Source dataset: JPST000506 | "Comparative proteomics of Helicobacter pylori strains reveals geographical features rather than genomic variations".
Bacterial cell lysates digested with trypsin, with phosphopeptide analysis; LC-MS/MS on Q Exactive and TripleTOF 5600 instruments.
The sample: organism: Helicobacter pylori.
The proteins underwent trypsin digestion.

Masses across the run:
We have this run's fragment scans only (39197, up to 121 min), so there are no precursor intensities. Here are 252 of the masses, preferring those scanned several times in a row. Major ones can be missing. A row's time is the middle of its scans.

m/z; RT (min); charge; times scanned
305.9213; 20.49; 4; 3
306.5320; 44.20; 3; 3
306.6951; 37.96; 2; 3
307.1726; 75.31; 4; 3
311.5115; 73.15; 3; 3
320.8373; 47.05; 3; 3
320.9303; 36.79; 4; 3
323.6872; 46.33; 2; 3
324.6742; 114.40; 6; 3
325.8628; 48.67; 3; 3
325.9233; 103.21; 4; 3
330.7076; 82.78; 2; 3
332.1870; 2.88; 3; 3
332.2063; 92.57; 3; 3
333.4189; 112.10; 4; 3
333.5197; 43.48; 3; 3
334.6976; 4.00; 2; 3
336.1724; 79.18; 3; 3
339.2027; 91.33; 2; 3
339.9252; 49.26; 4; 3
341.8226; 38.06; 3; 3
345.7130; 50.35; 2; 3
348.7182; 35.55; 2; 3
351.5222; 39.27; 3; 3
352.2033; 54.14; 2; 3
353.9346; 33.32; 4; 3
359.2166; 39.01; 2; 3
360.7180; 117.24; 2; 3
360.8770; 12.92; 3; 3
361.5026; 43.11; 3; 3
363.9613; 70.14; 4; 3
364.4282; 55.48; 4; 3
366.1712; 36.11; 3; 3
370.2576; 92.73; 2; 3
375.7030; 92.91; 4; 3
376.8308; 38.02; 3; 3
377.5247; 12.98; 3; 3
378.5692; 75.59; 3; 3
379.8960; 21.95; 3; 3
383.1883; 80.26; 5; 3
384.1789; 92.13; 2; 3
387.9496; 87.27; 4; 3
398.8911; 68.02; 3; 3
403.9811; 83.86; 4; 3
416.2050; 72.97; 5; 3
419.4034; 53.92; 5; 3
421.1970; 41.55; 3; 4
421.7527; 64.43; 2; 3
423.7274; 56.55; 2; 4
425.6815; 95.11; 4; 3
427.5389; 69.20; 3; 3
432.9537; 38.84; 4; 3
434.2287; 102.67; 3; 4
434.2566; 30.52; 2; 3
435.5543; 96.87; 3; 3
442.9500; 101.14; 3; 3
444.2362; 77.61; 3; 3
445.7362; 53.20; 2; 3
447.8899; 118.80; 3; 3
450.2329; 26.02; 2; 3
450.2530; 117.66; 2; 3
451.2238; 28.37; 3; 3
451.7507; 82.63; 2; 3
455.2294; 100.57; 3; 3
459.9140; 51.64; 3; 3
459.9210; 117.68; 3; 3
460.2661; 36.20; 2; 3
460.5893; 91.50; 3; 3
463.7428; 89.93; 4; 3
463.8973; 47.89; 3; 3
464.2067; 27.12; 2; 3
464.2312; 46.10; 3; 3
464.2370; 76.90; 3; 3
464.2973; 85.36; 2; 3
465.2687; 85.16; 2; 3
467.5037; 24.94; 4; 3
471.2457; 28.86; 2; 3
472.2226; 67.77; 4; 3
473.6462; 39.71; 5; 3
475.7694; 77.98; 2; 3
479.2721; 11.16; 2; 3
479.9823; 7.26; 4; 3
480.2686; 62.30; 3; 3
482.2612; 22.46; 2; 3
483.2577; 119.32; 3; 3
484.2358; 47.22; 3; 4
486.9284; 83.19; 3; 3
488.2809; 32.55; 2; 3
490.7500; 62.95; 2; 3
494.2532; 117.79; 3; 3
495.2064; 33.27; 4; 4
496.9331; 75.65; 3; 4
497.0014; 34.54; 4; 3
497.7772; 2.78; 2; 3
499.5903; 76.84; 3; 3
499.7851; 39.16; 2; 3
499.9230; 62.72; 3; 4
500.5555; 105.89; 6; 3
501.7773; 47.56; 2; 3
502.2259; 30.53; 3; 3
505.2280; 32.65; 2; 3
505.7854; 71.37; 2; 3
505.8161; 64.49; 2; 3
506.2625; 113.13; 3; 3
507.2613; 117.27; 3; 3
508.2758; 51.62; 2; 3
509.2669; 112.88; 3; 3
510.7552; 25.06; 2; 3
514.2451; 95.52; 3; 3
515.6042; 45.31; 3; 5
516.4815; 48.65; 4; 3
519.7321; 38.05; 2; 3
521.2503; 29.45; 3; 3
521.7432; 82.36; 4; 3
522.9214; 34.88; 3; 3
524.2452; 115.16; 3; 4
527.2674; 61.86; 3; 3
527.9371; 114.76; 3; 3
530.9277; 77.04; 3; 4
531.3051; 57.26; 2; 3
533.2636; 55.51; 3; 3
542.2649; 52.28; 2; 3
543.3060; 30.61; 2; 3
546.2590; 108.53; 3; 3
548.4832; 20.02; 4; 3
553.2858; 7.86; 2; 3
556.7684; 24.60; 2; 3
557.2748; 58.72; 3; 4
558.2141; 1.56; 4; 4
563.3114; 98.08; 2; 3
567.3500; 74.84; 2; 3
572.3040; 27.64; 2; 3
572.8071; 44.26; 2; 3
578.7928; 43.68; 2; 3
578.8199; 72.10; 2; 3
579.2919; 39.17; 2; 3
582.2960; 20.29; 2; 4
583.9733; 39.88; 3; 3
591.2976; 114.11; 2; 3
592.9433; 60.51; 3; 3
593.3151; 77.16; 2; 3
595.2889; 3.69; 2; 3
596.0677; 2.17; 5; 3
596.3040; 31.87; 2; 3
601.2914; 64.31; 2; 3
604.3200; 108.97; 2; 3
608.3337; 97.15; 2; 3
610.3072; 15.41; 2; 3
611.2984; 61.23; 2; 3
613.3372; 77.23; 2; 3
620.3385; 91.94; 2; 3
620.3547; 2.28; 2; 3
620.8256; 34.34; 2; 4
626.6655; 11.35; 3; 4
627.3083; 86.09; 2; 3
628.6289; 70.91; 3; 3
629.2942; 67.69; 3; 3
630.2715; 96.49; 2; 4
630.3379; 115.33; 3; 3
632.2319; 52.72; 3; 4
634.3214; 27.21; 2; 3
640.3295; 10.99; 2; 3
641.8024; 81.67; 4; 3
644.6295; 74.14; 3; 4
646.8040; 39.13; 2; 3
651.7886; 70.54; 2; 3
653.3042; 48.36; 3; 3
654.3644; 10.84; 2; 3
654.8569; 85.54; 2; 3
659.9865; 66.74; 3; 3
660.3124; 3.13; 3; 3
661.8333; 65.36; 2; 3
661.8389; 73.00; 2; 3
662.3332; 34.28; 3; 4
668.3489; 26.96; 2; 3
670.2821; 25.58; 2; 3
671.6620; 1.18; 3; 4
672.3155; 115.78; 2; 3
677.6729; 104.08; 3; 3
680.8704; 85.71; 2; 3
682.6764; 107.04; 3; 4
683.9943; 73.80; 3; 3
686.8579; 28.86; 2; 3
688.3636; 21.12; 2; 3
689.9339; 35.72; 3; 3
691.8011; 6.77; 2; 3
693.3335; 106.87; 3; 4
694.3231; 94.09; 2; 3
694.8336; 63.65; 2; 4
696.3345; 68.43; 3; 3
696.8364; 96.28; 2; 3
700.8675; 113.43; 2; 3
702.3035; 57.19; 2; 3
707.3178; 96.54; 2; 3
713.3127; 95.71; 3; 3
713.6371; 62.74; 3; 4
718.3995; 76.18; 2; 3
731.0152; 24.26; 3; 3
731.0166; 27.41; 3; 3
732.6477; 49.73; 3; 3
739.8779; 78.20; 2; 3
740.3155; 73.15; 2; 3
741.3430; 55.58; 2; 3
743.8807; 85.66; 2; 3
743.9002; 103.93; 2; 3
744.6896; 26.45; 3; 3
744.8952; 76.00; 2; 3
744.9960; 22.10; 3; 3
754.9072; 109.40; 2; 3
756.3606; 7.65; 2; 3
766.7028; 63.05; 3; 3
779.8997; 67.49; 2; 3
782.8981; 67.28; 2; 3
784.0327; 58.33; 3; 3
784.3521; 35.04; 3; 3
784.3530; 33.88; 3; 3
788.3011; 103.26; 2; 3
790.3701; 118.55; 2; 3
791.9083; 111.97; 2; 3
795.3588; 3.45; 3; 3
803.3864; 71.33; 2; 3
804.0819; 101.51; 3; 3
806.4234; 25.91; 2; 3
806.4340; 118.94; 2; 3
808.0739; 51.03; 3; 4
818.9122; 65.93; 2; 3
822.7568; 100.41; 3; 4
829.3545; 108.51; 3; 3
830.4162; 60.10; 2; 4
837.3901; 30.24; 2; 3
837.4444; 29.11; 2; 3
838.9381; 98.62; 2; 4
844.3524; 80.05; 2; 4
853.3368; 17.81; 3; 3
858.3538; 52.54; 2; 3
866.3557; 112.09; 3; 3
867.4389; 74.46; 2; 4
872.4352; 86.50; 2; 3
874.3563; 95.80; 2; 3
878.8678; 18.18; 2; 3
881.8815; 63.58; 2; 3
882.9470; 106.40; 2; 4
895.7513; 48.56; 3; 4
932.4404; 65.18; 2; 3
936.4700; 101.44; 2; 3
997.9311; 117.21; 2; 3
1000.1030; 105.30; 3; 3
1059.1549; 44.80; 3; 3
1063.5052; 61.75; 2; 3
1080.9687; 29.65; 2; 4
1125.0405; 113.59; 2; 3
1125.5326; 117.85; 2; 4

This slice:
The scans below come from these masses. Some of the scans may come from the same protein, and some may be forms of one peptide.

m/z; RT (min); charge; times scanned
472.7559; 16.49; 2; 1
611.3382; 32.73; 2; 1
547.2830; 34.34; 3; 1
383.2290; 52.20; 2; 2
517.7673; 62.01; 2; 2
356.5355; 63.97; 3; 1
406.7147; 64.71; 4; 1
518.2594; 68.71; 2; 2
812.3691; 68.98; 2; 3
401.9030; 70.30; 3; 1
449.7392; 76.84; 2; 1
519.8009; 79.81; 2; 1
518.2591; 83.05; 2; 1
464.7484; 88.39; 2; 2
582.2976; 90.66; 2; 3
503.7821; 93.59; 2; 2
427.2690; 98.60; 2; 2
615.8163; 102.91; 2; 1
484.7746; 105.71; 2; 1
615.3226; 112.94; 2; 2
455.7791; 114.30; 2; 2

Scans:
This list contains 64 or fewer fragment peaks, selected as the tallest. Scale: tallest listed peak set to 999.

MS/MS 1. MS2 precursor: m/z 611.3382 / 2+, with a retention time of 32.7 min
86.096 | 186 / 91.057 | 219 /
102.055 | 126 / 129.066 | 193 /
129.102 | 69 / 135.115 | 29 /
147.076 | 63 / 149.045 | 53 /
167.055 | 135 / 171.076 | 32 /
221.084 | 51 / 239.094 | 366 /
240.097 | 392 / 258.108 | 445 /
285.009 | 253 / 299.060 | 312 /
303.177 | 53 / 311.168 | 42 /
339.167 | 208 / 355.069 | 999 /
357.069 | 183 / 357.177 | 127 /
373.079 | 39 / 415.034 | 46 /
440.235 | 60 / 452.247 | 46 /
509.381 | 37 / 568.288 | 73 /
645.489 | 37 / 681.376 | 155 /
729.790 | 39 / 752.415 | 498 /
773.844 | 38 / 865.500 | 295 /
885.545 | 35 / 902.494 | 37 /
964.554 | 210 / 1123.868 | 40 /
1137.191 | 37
Hits: {"EQVIALQHQR": "99%"}
Annotated peaks:
imm. L/I	86.10
a1	102.06
b2-H2O	240.10
b2	258.11
y2	303.18
b3-H2O	339.17
b3	357.18
y3	440.24
b4-H2O	452.25
y4	568.29
y5	681.38
y6	752.42
y7	865.50
y8	964.55

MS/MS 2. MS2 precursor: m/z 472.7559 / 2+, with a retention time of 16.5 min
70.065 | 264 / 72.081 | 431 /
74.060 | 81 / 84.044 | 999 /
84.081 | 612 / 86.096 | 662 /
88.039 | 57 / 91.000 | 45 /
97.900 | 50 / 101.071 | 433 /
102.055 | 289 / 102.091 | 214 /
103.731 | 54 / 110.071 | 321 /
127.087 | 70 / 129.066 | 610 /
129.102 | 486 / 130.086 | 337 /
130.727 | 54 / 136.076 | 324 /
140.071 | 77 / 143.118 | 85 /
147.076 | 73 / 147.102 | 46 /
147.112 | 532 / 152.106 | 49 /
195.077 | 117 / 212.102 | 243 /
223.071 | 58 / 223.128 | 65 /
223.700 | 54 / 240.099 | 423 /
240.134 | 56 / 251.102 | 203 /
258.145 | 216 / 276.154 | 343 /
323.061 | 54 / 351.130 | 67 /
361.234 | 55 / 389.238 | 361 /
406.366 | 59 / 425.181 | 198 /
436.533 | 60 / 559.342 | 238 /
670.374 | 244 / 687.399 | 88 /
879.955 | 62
Hits: unknown

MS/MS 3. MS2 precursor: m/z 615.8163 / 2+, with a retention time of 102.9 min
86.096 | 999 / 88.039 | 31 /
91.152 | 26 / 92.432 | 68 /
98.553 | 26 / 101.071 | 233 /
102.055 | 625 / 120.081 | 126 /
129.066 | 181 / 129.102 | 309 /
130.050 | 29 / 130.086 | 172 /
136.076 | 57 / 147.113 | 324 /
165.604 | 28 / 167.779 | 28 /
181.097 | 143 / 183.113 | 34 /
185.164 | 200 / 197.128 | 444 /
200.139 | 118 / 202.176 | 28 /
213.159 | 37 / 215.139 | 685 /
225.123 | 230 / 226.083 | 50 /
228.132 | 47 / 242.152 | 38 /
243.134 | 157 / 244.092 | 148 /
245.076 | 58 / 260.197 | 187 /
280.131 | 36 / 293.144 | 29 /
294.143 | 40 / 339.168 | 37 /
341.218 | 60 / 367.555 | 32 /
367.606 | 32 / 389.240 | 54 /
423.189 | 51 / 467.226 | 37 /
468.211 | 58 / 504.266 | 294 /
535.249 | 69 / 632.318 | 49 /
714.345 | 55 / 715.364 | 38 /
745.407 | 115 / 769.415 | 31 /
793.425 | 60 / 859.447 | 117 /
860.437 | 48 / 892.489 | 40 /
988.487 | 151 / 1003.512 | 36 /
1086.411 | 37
Hits: {"EIENLQN[+0.9840]EIK": "99%"}
Annotated peaks:
imm. L/I	86.10
imm. Q	101.07
a1	102.06
y1-H2O	129.10
y1-NH3	130.09
y1	147.11
internal NL-CO	200.14
a2	215.14
b2-H2O	225.12
internal EN-H2O	226.08
internal NL	228.13
internal LQ	242.15
b2	243.13
internal EN	244.09
internal N[+0.9840]E	245.08
y2	260.20
y3	389.24
b4-H2O	468.21
y4	504.27
y6	745.41
y7	859.45
y8	988.49

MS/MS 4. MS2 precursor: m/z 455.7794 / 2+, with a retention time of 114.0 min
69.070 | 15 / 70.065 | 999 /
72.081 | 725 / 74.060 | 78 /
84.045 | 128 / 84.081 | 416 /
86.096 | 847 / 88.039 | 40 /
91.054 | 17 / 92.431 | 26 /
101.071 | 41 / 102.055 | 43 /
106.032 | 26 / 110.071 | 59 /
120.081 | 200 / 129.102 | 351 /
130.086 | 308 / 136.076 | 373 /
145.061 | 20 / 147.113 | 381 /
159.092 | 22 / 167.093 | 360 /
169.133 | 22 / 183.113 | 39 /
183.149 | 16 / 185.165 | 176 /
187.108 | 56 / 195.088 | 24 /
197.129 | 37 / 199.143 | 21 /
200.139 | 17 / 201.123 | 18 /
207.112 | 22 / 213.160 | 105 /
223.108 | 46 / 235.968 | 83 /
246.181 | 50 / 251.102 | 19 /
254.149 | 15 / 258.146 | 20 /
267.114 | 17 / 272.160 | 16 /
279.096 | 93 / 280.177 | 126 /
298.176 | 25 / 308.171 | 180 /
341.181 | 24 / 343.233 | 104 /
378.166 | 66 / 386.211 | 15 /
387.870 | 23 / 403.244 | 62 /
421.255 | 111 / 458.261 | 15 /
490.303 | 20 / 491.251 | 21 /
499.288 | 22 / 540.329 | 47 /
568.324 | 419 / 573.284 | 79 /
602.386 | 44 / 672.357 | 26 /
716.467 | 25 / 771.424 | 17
Hits: {"[+57.0215]-HLIFPVK": "50%", "H[+57.0215]LIFPVK": "40%"}
Annotated peaks under the best match:
imm. P	70.07
imm. V	72.08
imm. K-NH3	84.08
imm. L/I	86.10
imm. H	110.07
imm. F	120.08
y1-H2O	129.10
y1-NH3	130.09
y1	147.11
a1	167.09
internal PV-CO	169.13
b1	195.09
internal PV	197.13
y2	246.18
a2	280.18
b2	308.17
y3	343.23
b3-H2O	403.24
b3	421.26
y4	490.30
a4	540.33
b4	568.32
y6	716.47

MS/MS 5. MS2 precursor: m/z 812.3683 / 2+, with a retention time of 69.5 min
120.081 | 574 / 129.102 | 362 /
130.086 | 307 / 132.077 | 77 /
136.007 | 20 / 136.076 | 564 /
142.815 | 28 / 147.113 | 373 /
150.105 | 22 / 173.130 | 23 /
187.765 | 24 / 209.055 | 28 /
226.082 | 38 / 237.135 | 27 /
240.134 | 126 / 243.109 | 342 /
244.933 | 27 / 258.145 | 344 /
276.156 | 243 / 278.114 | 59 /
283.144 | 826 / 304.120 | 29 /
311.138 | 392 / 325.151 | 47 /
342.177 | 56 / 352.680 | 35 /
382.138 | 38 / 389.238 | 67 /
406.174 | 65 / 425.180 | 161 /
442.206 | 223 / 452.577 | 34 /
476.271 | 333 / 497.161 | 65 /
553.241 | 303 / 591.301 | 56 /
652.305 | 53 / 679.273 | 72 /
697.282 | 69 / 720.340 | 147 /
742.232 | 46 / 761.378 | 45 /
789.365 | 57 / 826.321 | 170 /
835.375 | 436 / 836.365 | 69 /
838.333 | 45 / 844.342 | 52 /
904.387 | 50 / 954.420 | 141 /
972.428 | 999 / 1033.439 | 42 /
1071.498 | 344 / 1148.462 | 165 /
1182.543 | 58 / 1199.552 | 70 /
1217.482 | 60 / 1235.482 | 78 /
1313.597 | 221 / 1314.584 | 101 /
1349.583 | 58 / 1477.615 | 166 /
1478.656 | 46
Hits: {"FYNQVHDEDSLEK": "99%"}
Annotated peaks:
imm. F	120.08
y1-H2O	129.10
y1-NH3	130.09
imm. Y	136.08
y1	147.11
internal VH	237.14
internal NQ	243.11
y2-H2O	258.15
y2	276.16
internal YN	278.11
a2	283.14
b2	311.14
internal NQV	342.18
internal HDE	382.14
y3	389.24
internal YNQ	406.17
b3	425.18
y4	476.27
internal HDED	497.16
b4	553.24
y5	591.30
b5	652.31
y6	720.34
b6	789.37
y7	835.38
b7	904.39
y8-H2O	954.42
y8	972.43
b8	1033.44
y9	1071.50
b9	1148.46
y10-NH3	1182.54
y10	1199.55
b10-H2O	1217.48
b10	1235.48
y11	1313.60
b12	1477.62

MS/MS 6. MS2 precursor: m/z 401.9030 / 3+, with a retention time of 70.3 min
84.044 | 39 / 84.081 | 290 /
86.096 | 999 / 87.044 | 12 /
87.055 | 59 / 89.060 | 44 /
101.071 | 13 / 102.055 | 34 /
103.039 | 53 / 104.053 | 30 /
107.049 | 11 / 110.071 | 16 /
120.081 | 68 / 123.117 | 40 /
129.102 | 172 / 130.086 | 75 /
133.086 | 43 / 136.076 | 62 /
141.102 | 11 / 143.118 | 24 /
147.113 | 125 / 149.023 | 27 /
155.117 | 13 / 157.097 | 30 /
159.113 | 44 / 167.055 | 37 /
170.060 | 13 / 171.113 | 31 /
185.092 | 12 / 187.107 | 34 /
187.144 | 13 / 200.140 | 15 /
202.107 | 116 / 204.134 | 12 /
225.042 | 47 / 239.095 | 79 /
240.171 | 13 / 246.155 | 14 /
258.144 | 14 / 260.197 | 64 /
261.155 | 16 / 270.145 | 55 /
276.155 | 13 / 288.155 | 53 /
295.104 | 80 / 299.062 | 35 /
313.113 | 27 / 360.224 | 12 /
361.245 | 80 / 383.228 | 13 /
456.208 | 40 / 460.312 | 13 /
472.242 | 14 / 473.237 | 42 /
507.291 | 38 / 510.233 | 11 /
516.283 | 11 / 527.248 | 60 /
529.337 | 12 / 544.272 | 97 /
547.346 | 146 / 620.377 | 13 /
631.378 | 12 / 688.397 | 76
Hits: {"KTENALSVTLK": "50%", "KTENAISVTLK": "50%"}
Annotated peaks under the best match:
imm. E-H2O	84.04
imm. K-NH3	84.08
imm. L/I	86.10
imm. N	87.06
imm. E	102.06
y1-H2O	129.10
y1-NH3	130.09
y1	147.11
internal SV-CO	159.11
internal SV	187.11
y2	260.20
internal SVT-H2O	270.15
internal SVT	288.16
y3	361.25
b4-NH3	456.21
y4	460.31
b4	473.24
b5-NH3	527.25
y5-H2O	529.34
b5	544.27
y5	547.35

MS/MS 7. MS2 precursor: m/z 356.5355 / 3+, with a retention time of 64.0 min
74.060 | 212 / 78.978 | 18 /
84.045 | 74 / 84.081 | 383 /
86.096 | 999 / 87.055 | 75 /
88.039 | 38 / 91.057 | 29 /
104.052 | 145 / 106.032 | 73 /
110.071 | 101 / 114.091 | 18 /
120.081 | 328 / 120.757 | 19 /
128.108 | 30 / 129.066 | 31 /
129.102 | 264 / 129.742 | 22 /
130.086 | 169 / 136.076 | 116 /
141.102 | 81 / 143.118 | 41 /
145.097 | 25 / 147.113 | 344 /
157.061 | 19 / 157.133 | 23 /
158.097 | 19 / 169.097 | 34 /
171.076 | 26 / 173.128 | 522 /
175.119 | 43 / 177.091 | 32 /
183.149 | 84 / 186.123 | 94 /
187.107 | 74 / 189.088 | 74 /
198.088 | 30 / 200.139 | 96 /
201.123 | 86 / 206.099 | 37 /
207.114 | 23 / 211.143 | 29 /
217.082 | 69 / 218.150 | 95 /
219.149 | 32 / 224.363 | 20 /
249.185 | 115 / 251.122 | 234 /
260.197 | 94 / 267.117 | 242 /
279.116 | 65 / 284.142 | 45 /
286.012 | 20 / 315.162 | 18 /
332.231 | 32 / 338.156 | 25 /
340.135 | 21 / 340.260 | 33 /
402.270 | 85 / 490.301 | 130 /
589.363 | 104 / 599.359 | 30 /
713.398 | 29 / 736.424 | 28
Hits: {"SIMFVGTK[+57.0215]K": "90%"}
Annotated peaks:
y1^2	74.06
imm. K-NH3	84.08
imm. L/I	86.10
imm. M	104.05
imm. F	120.08
y1-H2O	129.10
y1-NH3	130.09
y1	147.11
a2	173.13
b2	201.12
internal MF-CO	251.12
internal MF	279.12
y2	332.23
y4	490.30
y5	589.36
y6	736.42

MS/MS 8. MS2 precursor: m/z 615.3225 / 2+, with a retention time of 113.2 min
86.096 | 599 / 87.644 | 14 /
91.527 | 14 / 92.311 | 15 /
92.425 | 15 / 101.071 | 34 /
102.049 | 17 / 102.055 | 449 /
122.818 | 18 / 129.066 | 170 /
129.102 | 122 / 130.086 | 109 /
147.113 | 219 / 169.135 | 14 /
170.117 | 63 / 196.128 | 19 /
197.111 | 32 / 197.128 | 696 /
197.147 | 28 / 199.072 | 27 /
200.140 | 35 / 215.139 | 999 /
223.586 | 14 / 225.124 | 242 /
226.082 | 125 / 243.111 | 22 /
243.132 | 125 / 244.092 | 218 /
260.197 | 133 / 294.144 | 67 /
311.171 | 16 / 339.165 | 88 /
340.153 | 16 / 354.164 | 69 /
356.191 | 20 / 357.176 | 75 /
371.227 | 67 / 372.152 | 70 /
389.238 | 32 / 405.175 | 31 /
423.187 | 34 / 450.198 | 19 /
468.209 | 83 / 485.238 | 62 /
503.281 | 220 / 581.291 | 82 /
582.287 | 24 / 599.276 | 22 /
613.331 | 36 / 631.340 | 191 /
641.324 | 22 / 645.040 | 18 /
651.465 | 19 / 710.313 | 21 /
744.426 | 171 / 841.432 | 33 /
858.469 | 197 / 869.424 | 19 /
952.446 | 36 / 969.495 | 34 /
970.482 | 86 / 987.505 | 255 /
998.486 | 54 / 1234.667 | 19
Relative to scan 3, the neutral mass is about 0.99 Da lighter. The peaks in common include scan 3's b2, y1, y2 and y3. Moved by the same mass: scan 3's y4 to 503.28, y6 to 744.43, y7 to 858.47, y8 to 987.51.
Hits: {"EIENLQNEIK": "99%"}
Annotated peaks:
imm. L/I	86.10
imm. Q	101.07
a1	102.06
y1-H2O	129.10
y1-NH3	130.09
y1	147.11
a2	215.14
b2-H2O	225.12
internal EN-H2O	226.08
b2	243.13
internal EN	244.09
y2	260.20
internal IEN-H2O	339.17
b3-H2O	354.16
internal NLQ	356.19
internal IEN	357.18
y3-H2O	371.23
internal QNE	372.15
y3	389.24
b4-H2O	468.21
internal ENLQ	485.24
y4	503.28
b5-H2O	581.29
y5-H2O	613.33
y5	631.34
y6	744.43
y7-NH3	841.43
y7	858.47
b8-H2O	952.45
y8-H2O	969.50
y8-NH3	970.48
y8	987.51

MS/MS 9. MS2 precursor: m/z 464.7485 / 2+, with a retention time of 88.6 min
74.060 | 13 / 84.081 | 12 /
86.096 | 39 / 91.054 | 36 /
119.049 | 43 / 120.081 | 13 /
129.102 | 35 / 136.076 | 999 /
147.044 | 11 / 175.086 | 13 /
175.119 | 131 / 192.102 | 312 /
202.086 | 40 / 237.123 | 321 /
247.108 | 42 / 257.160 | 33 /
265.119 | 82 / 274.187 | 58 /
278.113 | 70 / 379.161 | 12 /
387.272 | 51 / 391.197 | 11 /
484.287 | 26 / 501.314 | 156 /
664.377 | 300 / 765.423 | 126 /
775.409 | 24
Hits: {"YTYNIVR": "99%"}
Annotated peaks:
imm. T	74.06
imm. L/I	86.10
imm. Y	136.08
y1	175.12
a2	237.12
b2-H2O	247.11
y2-NH3	257.16
b2	265.12
y2	274.19
internal YN	278.11
internal TYN	379.16
y3	387.27
internal YNI	391.20
y4-NH3	484.29
y4	501.31
y5	664.38
y6	765.42

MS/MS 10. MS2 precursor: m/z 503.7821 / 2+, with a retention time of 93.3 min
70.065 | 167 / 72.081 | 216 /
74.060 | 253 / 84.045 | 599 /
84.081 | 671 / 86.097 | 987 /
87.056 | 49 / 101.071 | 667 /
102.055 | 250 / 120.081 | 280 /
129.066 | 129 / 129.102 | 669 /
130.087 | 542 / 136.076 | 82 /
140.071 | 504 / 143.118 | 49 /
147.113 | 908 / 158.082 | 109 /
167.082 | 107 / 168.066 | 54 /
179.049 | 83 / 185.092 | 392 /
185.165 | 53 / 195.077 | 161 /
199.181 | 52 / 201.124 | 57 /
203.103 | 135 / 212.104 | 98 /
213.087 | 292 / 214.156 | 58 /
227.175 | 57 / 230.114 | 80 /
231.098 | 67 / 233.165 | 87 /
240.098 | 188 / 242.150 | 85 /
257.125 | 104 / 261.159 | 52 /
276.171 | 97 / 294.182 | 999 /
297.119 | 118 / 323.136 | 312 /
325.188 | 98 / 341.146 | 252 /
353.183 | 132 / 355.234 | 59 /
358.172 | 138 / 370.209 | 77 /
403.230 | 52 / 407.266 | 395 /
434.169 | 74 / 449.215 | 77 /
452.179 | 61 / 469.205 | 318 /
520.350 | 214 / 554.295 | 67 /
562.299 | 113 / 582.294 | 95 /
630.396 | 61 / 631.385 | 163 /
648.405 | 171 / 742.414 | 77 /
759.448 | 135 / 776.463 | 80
Hits: {"ETQQIIFK": "99%"}
Annotated peaks:
imm. T	74.06
imm. E-H2O	84.05
imm. K-NH3	84.08
imm. L/I	86.10
imm. Q	101.07
a1	102.06
imm. F	120.08
y1-H2O	129.10
y1-NH3	130.09
y1	147.11
internal II-CO	199.18
a2	203.10
internal TQ-H2O	212.10
b2-H2O	213.09
internal QI-CO	214.16
internal II	227.18
internal TQ	230.11
b2	231.10
internal IF-CO	233.17
internal QI	242.15
internal QQ	257.13
internal IF	261.16
y2-H2O	276.17
y2	294.18
b3-H2O	341.15
internal QII	355.23
internal TQQ	358.17
internal QQI	370.21
y3	407.27
b4-H2O	469.21
y4	520.35
b5-H2O	582.29
y5-NH3	631.39
y5	648.41
y6-NH3	759.45
y6	776.46

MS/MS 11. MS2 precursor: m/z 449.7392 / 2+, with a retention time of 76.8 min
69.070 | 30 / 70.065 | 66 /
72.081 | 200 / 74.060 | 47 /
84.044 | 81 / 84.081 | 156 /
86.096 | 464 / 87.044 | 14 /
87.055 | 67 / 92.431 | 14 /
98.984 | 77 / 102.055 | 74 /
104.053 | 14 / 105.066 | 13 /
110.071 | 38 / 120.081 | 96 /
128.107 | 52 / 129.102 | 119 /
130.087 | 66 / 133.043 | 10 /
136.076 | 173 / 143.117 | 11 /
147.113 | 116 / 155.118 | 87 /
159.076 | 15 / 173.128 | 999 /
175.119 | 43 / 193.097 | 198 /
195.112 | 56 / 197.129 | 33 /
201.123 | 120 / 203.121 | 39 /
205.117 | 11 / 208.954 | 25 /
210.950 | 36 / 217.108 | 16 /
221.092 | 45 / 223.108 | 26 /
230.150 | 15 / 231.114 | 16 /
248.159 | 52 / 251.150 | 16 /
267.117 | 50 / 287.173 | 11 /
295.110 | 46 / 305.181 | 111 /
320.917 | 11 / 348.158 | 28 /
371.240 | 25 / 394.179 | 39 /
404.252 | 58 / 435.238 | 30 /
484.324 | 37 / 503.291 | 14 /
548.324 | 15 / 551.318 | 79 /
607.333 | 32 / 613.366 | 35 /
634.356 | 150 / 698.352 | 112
Hits: {"SIM[+15.9949]FVGTK": "99%"}
Annotated peaks:
imm. V	72.08
imm. T	74.06
imm. K-NH3	84.08
imm. L/I	86.10
imm. M	104.05
imm. F	120.08
y1-H2O	129.10
y1-NH3	130.09
y1	147.11
internal GT	159.08
a2	173.13
b2	201.12
y2-H2O	230.15
y2	248.16
internal M[+15.9949]F-CO	267.12
y3-H2O	287.17
internal M[+15.9949]F	295.11
y3	305.18
b3	348.16
internal M[+15.9949]FV	394.18
y4	404.25
y5	551.32
y6-CH4SO	634.36
y6	698.35

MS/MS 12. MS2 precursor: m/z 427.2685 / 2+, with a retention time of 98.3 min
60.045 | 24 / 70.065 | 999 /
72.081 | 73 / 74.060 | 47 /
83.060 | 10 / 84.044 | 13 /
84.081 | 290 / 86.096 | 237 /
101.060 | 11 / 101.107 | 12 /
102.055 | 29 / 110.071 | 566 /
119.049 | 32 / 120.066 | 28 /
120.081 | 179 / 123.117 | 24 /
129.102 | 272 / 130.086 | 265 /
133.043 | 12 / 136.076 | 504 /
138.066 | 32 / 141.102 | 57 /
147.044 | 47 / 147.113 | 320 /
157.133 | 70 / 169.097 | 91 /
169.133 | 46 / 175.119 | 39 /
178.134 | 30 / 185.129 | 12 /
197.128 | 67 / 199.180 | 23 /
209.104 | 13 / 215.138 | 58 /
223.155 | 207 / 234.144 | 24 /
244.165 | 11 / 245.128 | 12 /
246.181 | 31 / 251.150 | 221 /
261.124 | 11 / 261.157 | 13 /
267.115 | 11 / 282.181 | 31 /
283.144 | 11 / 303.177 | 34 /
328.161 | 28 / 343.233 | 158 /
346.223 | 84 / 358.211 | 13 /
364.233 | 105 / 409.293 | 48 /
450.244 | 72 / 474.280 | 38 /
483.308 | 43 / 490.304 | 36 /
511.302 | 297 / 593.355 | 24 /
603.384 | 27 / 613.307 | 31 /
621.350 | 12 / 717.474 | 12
Hits: {"HLIFPVK": "99%"}
Annotated peaks:
imm. P	70.07
imm. V	72.08
imm. K-NH3	84.08
imm. L/I	86.10
imm. K	101.11
imm. H	110.07
imm. F	120.08
y1-H2O	129.10
y1-NH3	130.09
y1	147.11
internal PV-CO	169.13
internal PV	197.13
a2	223.16
internal FP	245.13
y2	246.18
b2	251.15
internal IF	261.16
y3	343.23
b3-H2O	346.22
internal IFP	358.21
b3	364.23
a4	483.31
y4	490.30
b4	511.30
y5	603.38

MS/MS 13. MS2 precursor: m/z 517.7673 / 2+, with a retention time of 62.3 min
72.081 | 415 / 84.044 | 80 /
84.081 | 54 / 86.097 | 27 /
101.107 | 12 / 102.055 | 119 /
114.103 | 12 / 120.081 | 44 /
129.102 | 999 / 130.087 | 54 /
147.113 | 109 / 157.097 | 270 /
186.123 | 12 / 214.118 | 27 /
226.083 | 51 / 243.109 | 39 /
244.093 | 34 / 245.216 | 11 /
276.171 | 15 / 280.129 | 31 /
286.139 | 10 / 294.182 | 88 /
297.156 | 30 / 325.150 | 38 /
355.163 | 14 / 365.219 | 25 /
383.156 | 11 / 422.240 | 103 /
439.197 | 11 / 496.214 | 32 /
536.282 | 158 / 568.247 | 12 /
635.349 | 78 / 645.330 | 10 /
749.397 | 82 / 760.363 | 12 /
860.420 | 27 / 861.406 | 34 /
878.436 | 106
Hits: {"GVENVNGAFK": "99%"}
Annotated peaks:
imm. V	72.08
imm. E-H2O	84.04
imm. K-NH3	84.08
imm. K	101.11
imm. E	102.06
imm. F	120.08
a2	129.10
y1-NH3	130.09
y1	147.11
b2	157.10
internal NV-CO	186.12
internal NV	214.12
internal EN-H2O	226.08
internal NGA	243.11
internal EN	244.09
y2-H2O	276.17
b3	286.14
y2	294.18
y3	365.22
b4-NH3	383.16
y4	422.24
y5	536.28
y6	635.35
y7	749.40
y8-H2O	860.42
y8-NH3	861.41
y8	878.44

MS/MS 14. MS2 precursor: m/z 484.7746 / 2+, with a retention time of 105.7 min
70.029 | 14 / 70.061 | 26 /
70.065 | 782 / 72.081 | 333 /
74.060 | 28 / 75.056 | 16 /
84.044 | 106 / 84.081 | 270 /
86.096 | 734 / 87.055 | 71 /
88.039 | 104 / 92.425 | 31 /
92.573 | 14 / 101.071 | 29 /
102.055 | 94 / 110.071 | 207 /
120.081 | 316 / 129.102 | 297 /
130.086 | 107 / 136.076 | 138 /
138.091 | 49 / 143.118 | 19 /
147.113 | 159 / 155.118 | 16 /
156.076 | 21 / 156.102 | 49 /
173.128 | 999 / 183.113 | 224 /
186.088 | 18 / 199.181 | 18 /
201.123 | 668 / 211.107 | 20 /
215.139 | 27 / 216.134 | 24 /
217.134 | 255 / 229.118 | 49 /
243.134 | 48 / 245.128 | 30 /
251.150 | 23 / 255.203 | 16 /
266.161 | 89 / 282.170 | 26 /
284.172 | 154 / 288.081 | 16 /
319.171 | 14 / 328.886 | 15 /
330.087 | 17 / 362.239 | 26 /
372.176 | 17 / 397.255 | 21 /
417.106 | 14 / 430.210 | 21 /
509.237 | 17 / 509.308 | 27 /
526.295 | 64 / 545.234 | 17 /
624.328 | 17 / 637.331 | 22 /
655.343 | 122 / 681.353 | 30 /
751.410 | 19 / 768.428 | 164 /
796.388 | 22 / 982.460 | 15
Hits: {"SLLEEIHK": "99%"}
Annotated peaks:
imm. E-H2O	84.04
imm. K-NH3	84.08
imm. L/I	86.10
imm. E	102.06
imm. H	110.07
y1-H2O	129.10
y1-NH3	130.09
y1	147.11
a2	173.13
b2-H2O	183.11
b2	201.12
internal LE-CO	215.14
internal LE	243.13
internal IH	251.15
y2-H2O	266.16
y2	284.17
y5-H2O^2	319.17
internal LEE	372.18
y3	397.26
internal EEIH	509.24
y4	526.30
y5-H2O	637.33
y5	655.34
y6	768.43
Looks chimeric with: EVPFGQDGDFSKK [z=3] - b2 229.12, y3 362.24, y4 509.31, y6 681.35, y7 796.39

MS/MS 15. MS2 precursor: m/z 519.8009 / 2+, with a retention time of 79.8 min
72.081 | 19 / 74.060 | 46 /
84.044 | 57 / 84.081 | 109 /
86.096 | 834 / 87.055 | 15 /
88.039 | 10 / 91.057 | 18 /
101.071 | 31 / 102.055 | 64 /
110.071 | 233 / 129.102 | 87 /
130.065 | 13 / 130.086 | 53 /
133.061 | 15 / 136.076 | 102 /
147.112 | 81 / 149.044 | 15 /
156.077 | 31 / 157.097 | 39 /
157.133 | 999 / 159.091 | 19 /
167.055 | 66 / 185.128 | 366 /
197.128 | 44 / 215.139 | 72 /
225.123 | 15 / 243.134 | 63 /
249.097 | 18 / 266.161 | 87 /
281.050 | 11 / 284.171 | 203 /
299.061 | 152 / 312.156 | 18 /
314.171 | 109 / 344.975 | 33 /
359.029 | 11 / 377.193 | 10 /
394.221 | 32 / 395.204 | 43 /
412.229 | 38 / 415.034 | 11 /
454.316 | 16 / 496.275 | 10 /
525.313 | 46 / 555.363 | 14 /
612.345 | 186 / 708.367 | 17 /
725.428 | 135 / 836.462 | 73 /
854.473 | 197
Hits: {"AIELSLQHK": "99%"}
Annotated peaks:
imm. E-H2O	84.04
imm. K-NH3	84.08
imm. L/I	86.10
imm. Q	101.07
imm. E	102.06
imm. H	110.07
y1-H2O	129.10
y1-NH3	130.09
y1	147.11
a2	157.13
b2	185.13
internal IE-CO	215.14
internal IE-H2O	225.12
internal IE	243.13
y2-H2O	266.16
y2	284.17
b3	314.17
y3-H2O	394.22
y3-NH3	395.20
y3	412.23
b5-H2O	496.28
y4	525.31
y5	612.35
y6	725.43
y7-H2O	836.46
y7	854.47

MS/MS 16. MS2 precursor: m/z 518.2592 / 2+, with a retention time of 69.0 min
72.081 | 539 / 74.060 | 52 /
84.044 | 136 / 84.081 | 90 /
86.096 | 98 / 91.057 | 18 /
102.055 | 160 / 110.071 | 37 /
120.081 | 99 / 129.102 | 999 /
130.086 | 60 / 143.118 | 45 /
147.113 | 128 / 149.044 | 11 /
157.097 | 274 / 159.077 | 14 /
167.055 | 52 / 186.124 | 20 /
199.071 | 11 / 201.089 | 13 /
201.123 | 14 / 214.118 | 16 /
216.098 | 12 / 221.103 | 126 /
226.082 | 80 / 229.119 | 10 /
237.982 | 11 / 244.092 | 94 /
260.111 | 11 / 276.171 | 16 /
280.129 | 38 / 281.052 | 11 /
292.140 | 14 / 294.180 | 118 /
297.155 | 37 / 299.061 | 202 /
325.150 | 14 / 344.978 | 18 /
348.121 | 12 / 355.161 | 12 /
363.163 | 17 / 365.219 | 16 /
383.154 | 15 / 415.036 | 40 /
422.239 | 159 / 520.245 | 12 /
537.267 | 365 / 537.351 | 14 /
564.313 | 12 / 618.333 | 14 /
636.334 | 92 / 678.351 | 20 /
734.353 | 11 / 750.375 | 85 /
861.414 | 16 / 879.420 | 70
Against scan 13, the neutral mass is about 0.98 Da heavier. Shared peaks include scan 13's b2, y1, y2, y3 and y4. Moved by the same mass: scan 13's y5 to 537.27, y6 to 636.33, y7 to 750.38, y8 to 879.42.
Hits: {"GVENVN[+0.9840]GAFK": "99%"}
Annotated peaks:
imm. V	72.08
imm. E-H2O	84.04
imm. K-NH3	84.08
imm. E	102.06
imm. F	120.08
a2	129.10
y1-NH3	130.09
y1	147.11
b2	157.10
internal NV-CO	186.12
internal VE-CO	201.12
internal NV	214.12
internal EN-CO	216.10
internal EN-H2O	226.08
internal VE	229.12
internal EN	244.09
y2-H2O	276.17
y2	294.18
y3	365.22
b4-NH3	383.15
y4	422.24
y5	537.27
y6	636.33
y7	750.38
y8-H2O	861.41
y8	879.42

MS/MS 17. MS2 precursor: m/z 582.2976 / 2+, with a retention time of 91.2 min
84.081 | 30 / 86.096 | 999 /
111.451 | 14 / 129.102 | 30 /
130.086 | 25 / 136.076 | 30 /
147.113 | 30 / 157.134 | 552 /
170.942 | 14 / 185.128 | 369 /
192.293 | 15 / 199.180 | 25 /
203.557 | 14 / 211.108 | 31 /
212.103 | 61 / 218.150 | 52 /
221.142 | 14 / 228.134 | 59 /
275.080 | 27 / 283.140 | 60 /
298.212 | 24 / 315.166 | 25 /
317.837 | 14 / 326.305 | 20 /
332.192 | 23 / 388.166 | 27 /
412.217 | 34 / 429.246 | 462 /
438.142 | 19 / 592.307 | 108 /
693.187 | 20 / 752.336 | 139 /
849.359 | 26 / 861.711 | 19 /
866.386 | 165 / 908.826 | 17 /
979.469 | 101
Hits: {"ALLNC[+57.0215]YPNAK": "99%"}
Annotated peaks:
imm. K-NH3	84.08
imm. L/I	86.10
y1-H2O	129.10
y1-NH3	130.09
imm. Y	136.08
y1	147.11
a2	157.13
b2	185.13
internal PN	212.10
y2	218.15
internal LN	228.13
internal NC[+57.0215]	275.08
internal PNA	283.14
b3	298.21
y3-NH3	315.17
y3	332.19
internal LNC[+57.0215]	388.17
y4-NH3	412.22
y4	429.25
internal NC[+57.0215]Y	438.14
y5	592.31
y6	752.34
y7-NH3	849.36
y7	866.39
y8	979.47

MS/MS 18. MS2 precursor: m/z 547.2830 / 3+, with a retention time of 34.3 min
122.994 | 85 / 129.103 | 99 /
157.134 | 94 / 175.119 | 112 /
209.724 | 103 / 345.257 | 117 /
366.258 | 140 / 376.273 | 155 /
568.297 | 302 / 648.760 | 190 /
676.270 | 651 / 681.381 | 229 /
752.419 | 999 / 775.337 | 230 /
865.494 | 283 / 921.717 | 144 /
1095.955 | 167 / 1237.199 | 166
Relative to scan 1, this peptide measures about 418.17 Da heavier. The peaks in common include that scan's y4, y5, y6 and y7. Moved by the same mass: that scan's b2 to 676.27 (b5 here), b3 to 775.34 (b6 here).
Hits: {"M[+15.9949]DREQVIALQHQR": "99%"}
Annotated peaks:
y1	175.12
y4	568.30
b5	676.27
y5	681.38
y6	752.42
b6	775.34
y7	865.49

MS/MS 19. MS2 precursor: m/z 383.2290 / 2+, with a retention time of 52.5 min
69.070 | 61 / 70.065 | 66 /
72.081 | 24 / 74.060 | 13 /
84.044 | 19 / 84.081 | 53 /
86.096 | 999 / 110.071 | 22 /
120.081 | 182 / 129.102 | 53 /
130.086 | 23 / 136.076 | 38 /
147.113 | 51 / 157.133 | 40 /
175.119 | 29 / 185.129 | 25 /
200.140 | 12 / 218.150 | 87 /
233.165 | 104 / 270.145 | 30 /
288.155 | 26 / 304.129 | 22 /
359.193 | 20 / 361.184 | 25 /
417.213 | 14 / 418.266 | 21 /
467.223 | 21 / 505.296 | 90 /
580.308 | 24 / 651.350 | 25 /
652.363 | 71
Hits: {"IFSSIAK": "90%"}
Annotated peaks:
imm. K-NH3	84.08
imm. L/I	86.10
imm. F	120.08
y1-H2O	129.10
y1-NH3	130.09
y1	147.11
internal IA-CO	157.13
internal IA	185.13
y2-H2O	200.14
y2	218.15
a2	233.17
internal SSI-H2O	270.15
internal SSI	288.16
internal SSIA	359.19
b4-H2O	417.21
y4	418.27
y5	505.30
y6	652.36

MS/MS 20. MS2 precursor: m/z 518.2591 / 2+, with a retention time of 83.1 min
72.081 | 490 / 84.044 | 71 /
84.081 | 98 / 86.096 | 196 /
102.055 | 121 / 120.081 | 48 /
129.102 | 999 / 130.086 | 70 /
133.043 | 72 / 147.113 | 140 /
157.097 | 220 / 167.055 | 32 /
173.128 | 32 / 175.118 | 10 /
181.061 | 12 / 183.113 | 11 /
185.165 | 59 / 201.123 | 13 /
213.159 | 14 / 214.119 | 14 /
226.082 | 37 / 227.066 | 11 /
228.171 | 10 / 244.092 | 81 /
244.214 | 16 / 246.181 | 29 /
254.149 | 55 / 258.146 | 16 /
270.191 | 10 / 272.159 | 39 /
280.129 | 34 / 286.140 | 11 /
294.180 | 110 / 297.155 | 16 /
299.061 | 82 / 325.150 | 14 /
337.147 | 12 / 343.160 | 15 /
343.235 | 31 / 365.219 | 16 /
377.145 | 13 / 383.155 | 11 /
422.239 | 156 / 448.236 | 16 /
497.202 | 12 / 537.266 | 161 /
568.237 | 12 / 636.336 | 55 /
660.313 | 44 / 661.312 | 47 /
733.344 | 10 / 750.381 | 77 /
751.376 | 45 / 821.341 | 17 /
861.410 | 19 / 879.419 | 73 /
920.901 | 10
The same precursor as scan 16, but 14 min later. Recurring here: that scan's y1, y2, y3, y4, y5, y6, y7 and y8.
Hits: {"GVENVN[+0.9840]GAFK": "99%"}
Annotated peaks:
imm. V	72.08
imm. E-H2O	84.04
imm. K-NH3	84.08
imm. E	102.06
imm. F	120.08
a2	129.10
y1-NH3	130.09
y1	147.11
b2	157.10
internal NV	214.12
internal EN-H2O	226.08
internal EN	244.09
a3	258.15
b3	286.14
y2	294.18
internal VEN-H2O	325.15
internal VEN	343.16
y3	365.22
b4-NH3	383.16
y4	422.24
y5	537.27
y6	636.34
y7-NH3	733.34
y7	750.38
y8-H2O	861.41
y8	879.42

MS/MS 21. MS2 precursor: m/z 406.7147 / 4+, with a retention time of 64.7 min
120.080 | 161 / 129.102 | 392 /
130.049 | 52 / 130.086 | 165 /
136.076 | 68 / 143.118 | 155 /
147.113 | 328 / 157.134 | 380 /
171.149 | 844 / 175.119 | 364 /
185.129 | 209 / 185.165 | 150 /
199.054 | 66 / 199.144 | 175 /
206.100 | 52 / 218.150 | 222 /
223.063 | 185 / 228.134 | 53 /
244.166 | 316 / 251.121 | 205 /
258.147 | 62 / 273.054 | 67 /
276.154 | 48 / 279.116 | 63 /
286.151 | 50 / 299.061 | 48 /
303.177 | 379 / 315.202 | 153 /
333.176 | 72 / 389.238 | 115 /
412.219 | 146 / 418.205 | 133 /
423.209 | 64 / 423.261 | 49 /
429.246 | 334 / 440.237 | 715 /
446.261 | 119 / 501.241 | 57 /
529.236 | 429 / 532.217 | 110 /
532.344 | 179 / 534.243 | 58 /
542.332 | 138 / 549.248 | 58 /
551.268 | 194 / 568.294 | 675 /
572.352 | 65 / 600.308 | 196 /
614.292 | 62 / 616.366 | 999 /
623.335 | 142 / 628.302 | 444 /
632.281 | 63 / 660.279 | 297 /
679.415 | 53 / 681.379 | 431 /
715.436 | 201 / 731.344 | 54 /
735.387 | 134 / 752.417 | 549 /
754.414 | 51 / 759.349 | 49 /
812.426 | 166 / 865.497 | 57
Compared with scan 18, this peptide measures about 16.00 Da lighter. The peaks in common include that scan's y1, y4, y5, y6 and y7. Shifted by that mass: that scan's b5 to 660.28, b6 to 759.35.
Hits: {"MDREQVIALQHQR": "99%"}
Annotated peaks:
y1	175.12
y2-NH3	286.15
y2	303.18
y3-NH3	423.21
y3	440.24
internal DREQ	529.24
b4	532.22
y4-NH3	551.27
y4	568.29
a5	632.28
b5	660.28
y5	681.38
y6-NH3	735.39
y6	752.42
b6	759.35
precursor^2	812.43
y7	865.50

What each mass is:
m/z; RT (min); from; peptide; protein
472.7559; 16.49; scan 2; no label; -
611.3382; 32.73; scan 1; EQVIALQHQR; frxA
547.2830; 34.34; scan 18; M[+15.9949]DREQVIALQHQR; frxA
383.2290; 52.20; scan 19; IFSSIAK; ATP-dependent nuclease subunit B (A0AAE7DTI2)
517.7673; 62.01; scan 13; GVENVNGAFK; a variant or close relative of rplY
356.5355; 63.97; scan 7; SIMFVGTK[+57.0215]K; rpsB
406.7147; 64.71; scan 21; MDREQVIALQHQR; frxA
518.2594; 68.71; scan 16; GVENVN[+0.9840]GAFK; a variant or close relative of rplY
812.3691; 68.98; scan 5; FYNQVHDEDSLEK; ATP-dependent nuclease subunit B (A0AAE7DTI2)
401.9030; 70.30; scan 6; KTENALSVTLK (I or L uncertain); nhaA
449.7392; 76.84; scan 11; SIM[+15.9949]FVGTK; rpsB
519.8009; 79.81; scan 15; AIELSLQHK; ctkA
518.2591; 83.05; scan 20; GVENVN[+0.9840]GAFK; a variant or close relative of rplY
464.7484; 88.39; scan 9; YTYNIVR; rpsB
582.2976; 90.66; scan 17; ALLNC[+57.0215]YPNAK; coaX
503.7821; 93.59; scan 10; ETQQIIFK; C4-type zinc ribbon domain-containing protein (A0ABD7CCL2)
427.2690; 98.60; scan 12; HLIFPVK; rplY
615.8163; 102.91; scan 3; EIENLQN[+0.9840]EIK; C4-type zinc ribbon domain-containing protein (A0ABD7CCL2)
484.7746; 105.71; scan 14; SLLEEIHK; Outer membrane beta-barrel protein (A0ABD4B3Z1)
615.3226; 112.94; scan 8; EIENLQNEIK; C4-type zinc ribbon domain-containing protein (A0ABD7CCL2)
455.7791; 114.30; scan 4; [+57.0215]-HLIFPVK (site uncertain); rplY

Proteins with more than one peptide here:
- Scans 1, 18 and 21: 2 peptides of NADPH flavin oxidoreductase (frxA, V5SKV2). These scans cover residues 1-13 of its 217 residues.
- Scans 3, 8 and 10: 2 peptides of C4-type zinc ribbon domain-containing protein (HGK51_04675, A0ABD7CCL2). These scans cover residues 110-119 and 155-162 of its 258 residues.
- Scans 4, 12, 13, 16 and 20: 2 peptides of Large ribosomal subunit protein bL25 (rplY, P56078) or of its close relatives.
- Scans 5 and 19: 2 peptides of ATP-dependent nuclease subunit B (HK440_02265, A0AAE7DTI2). These scans cover residues 157-169 and 404-410 of its 431 residues.
- Scans 7, 9 and 11: 3 peptides of Small ribosomal subunit protein uS2 (rpsB, P56009). These scans cover residues 50-56 and 64-72 of its 264 residues.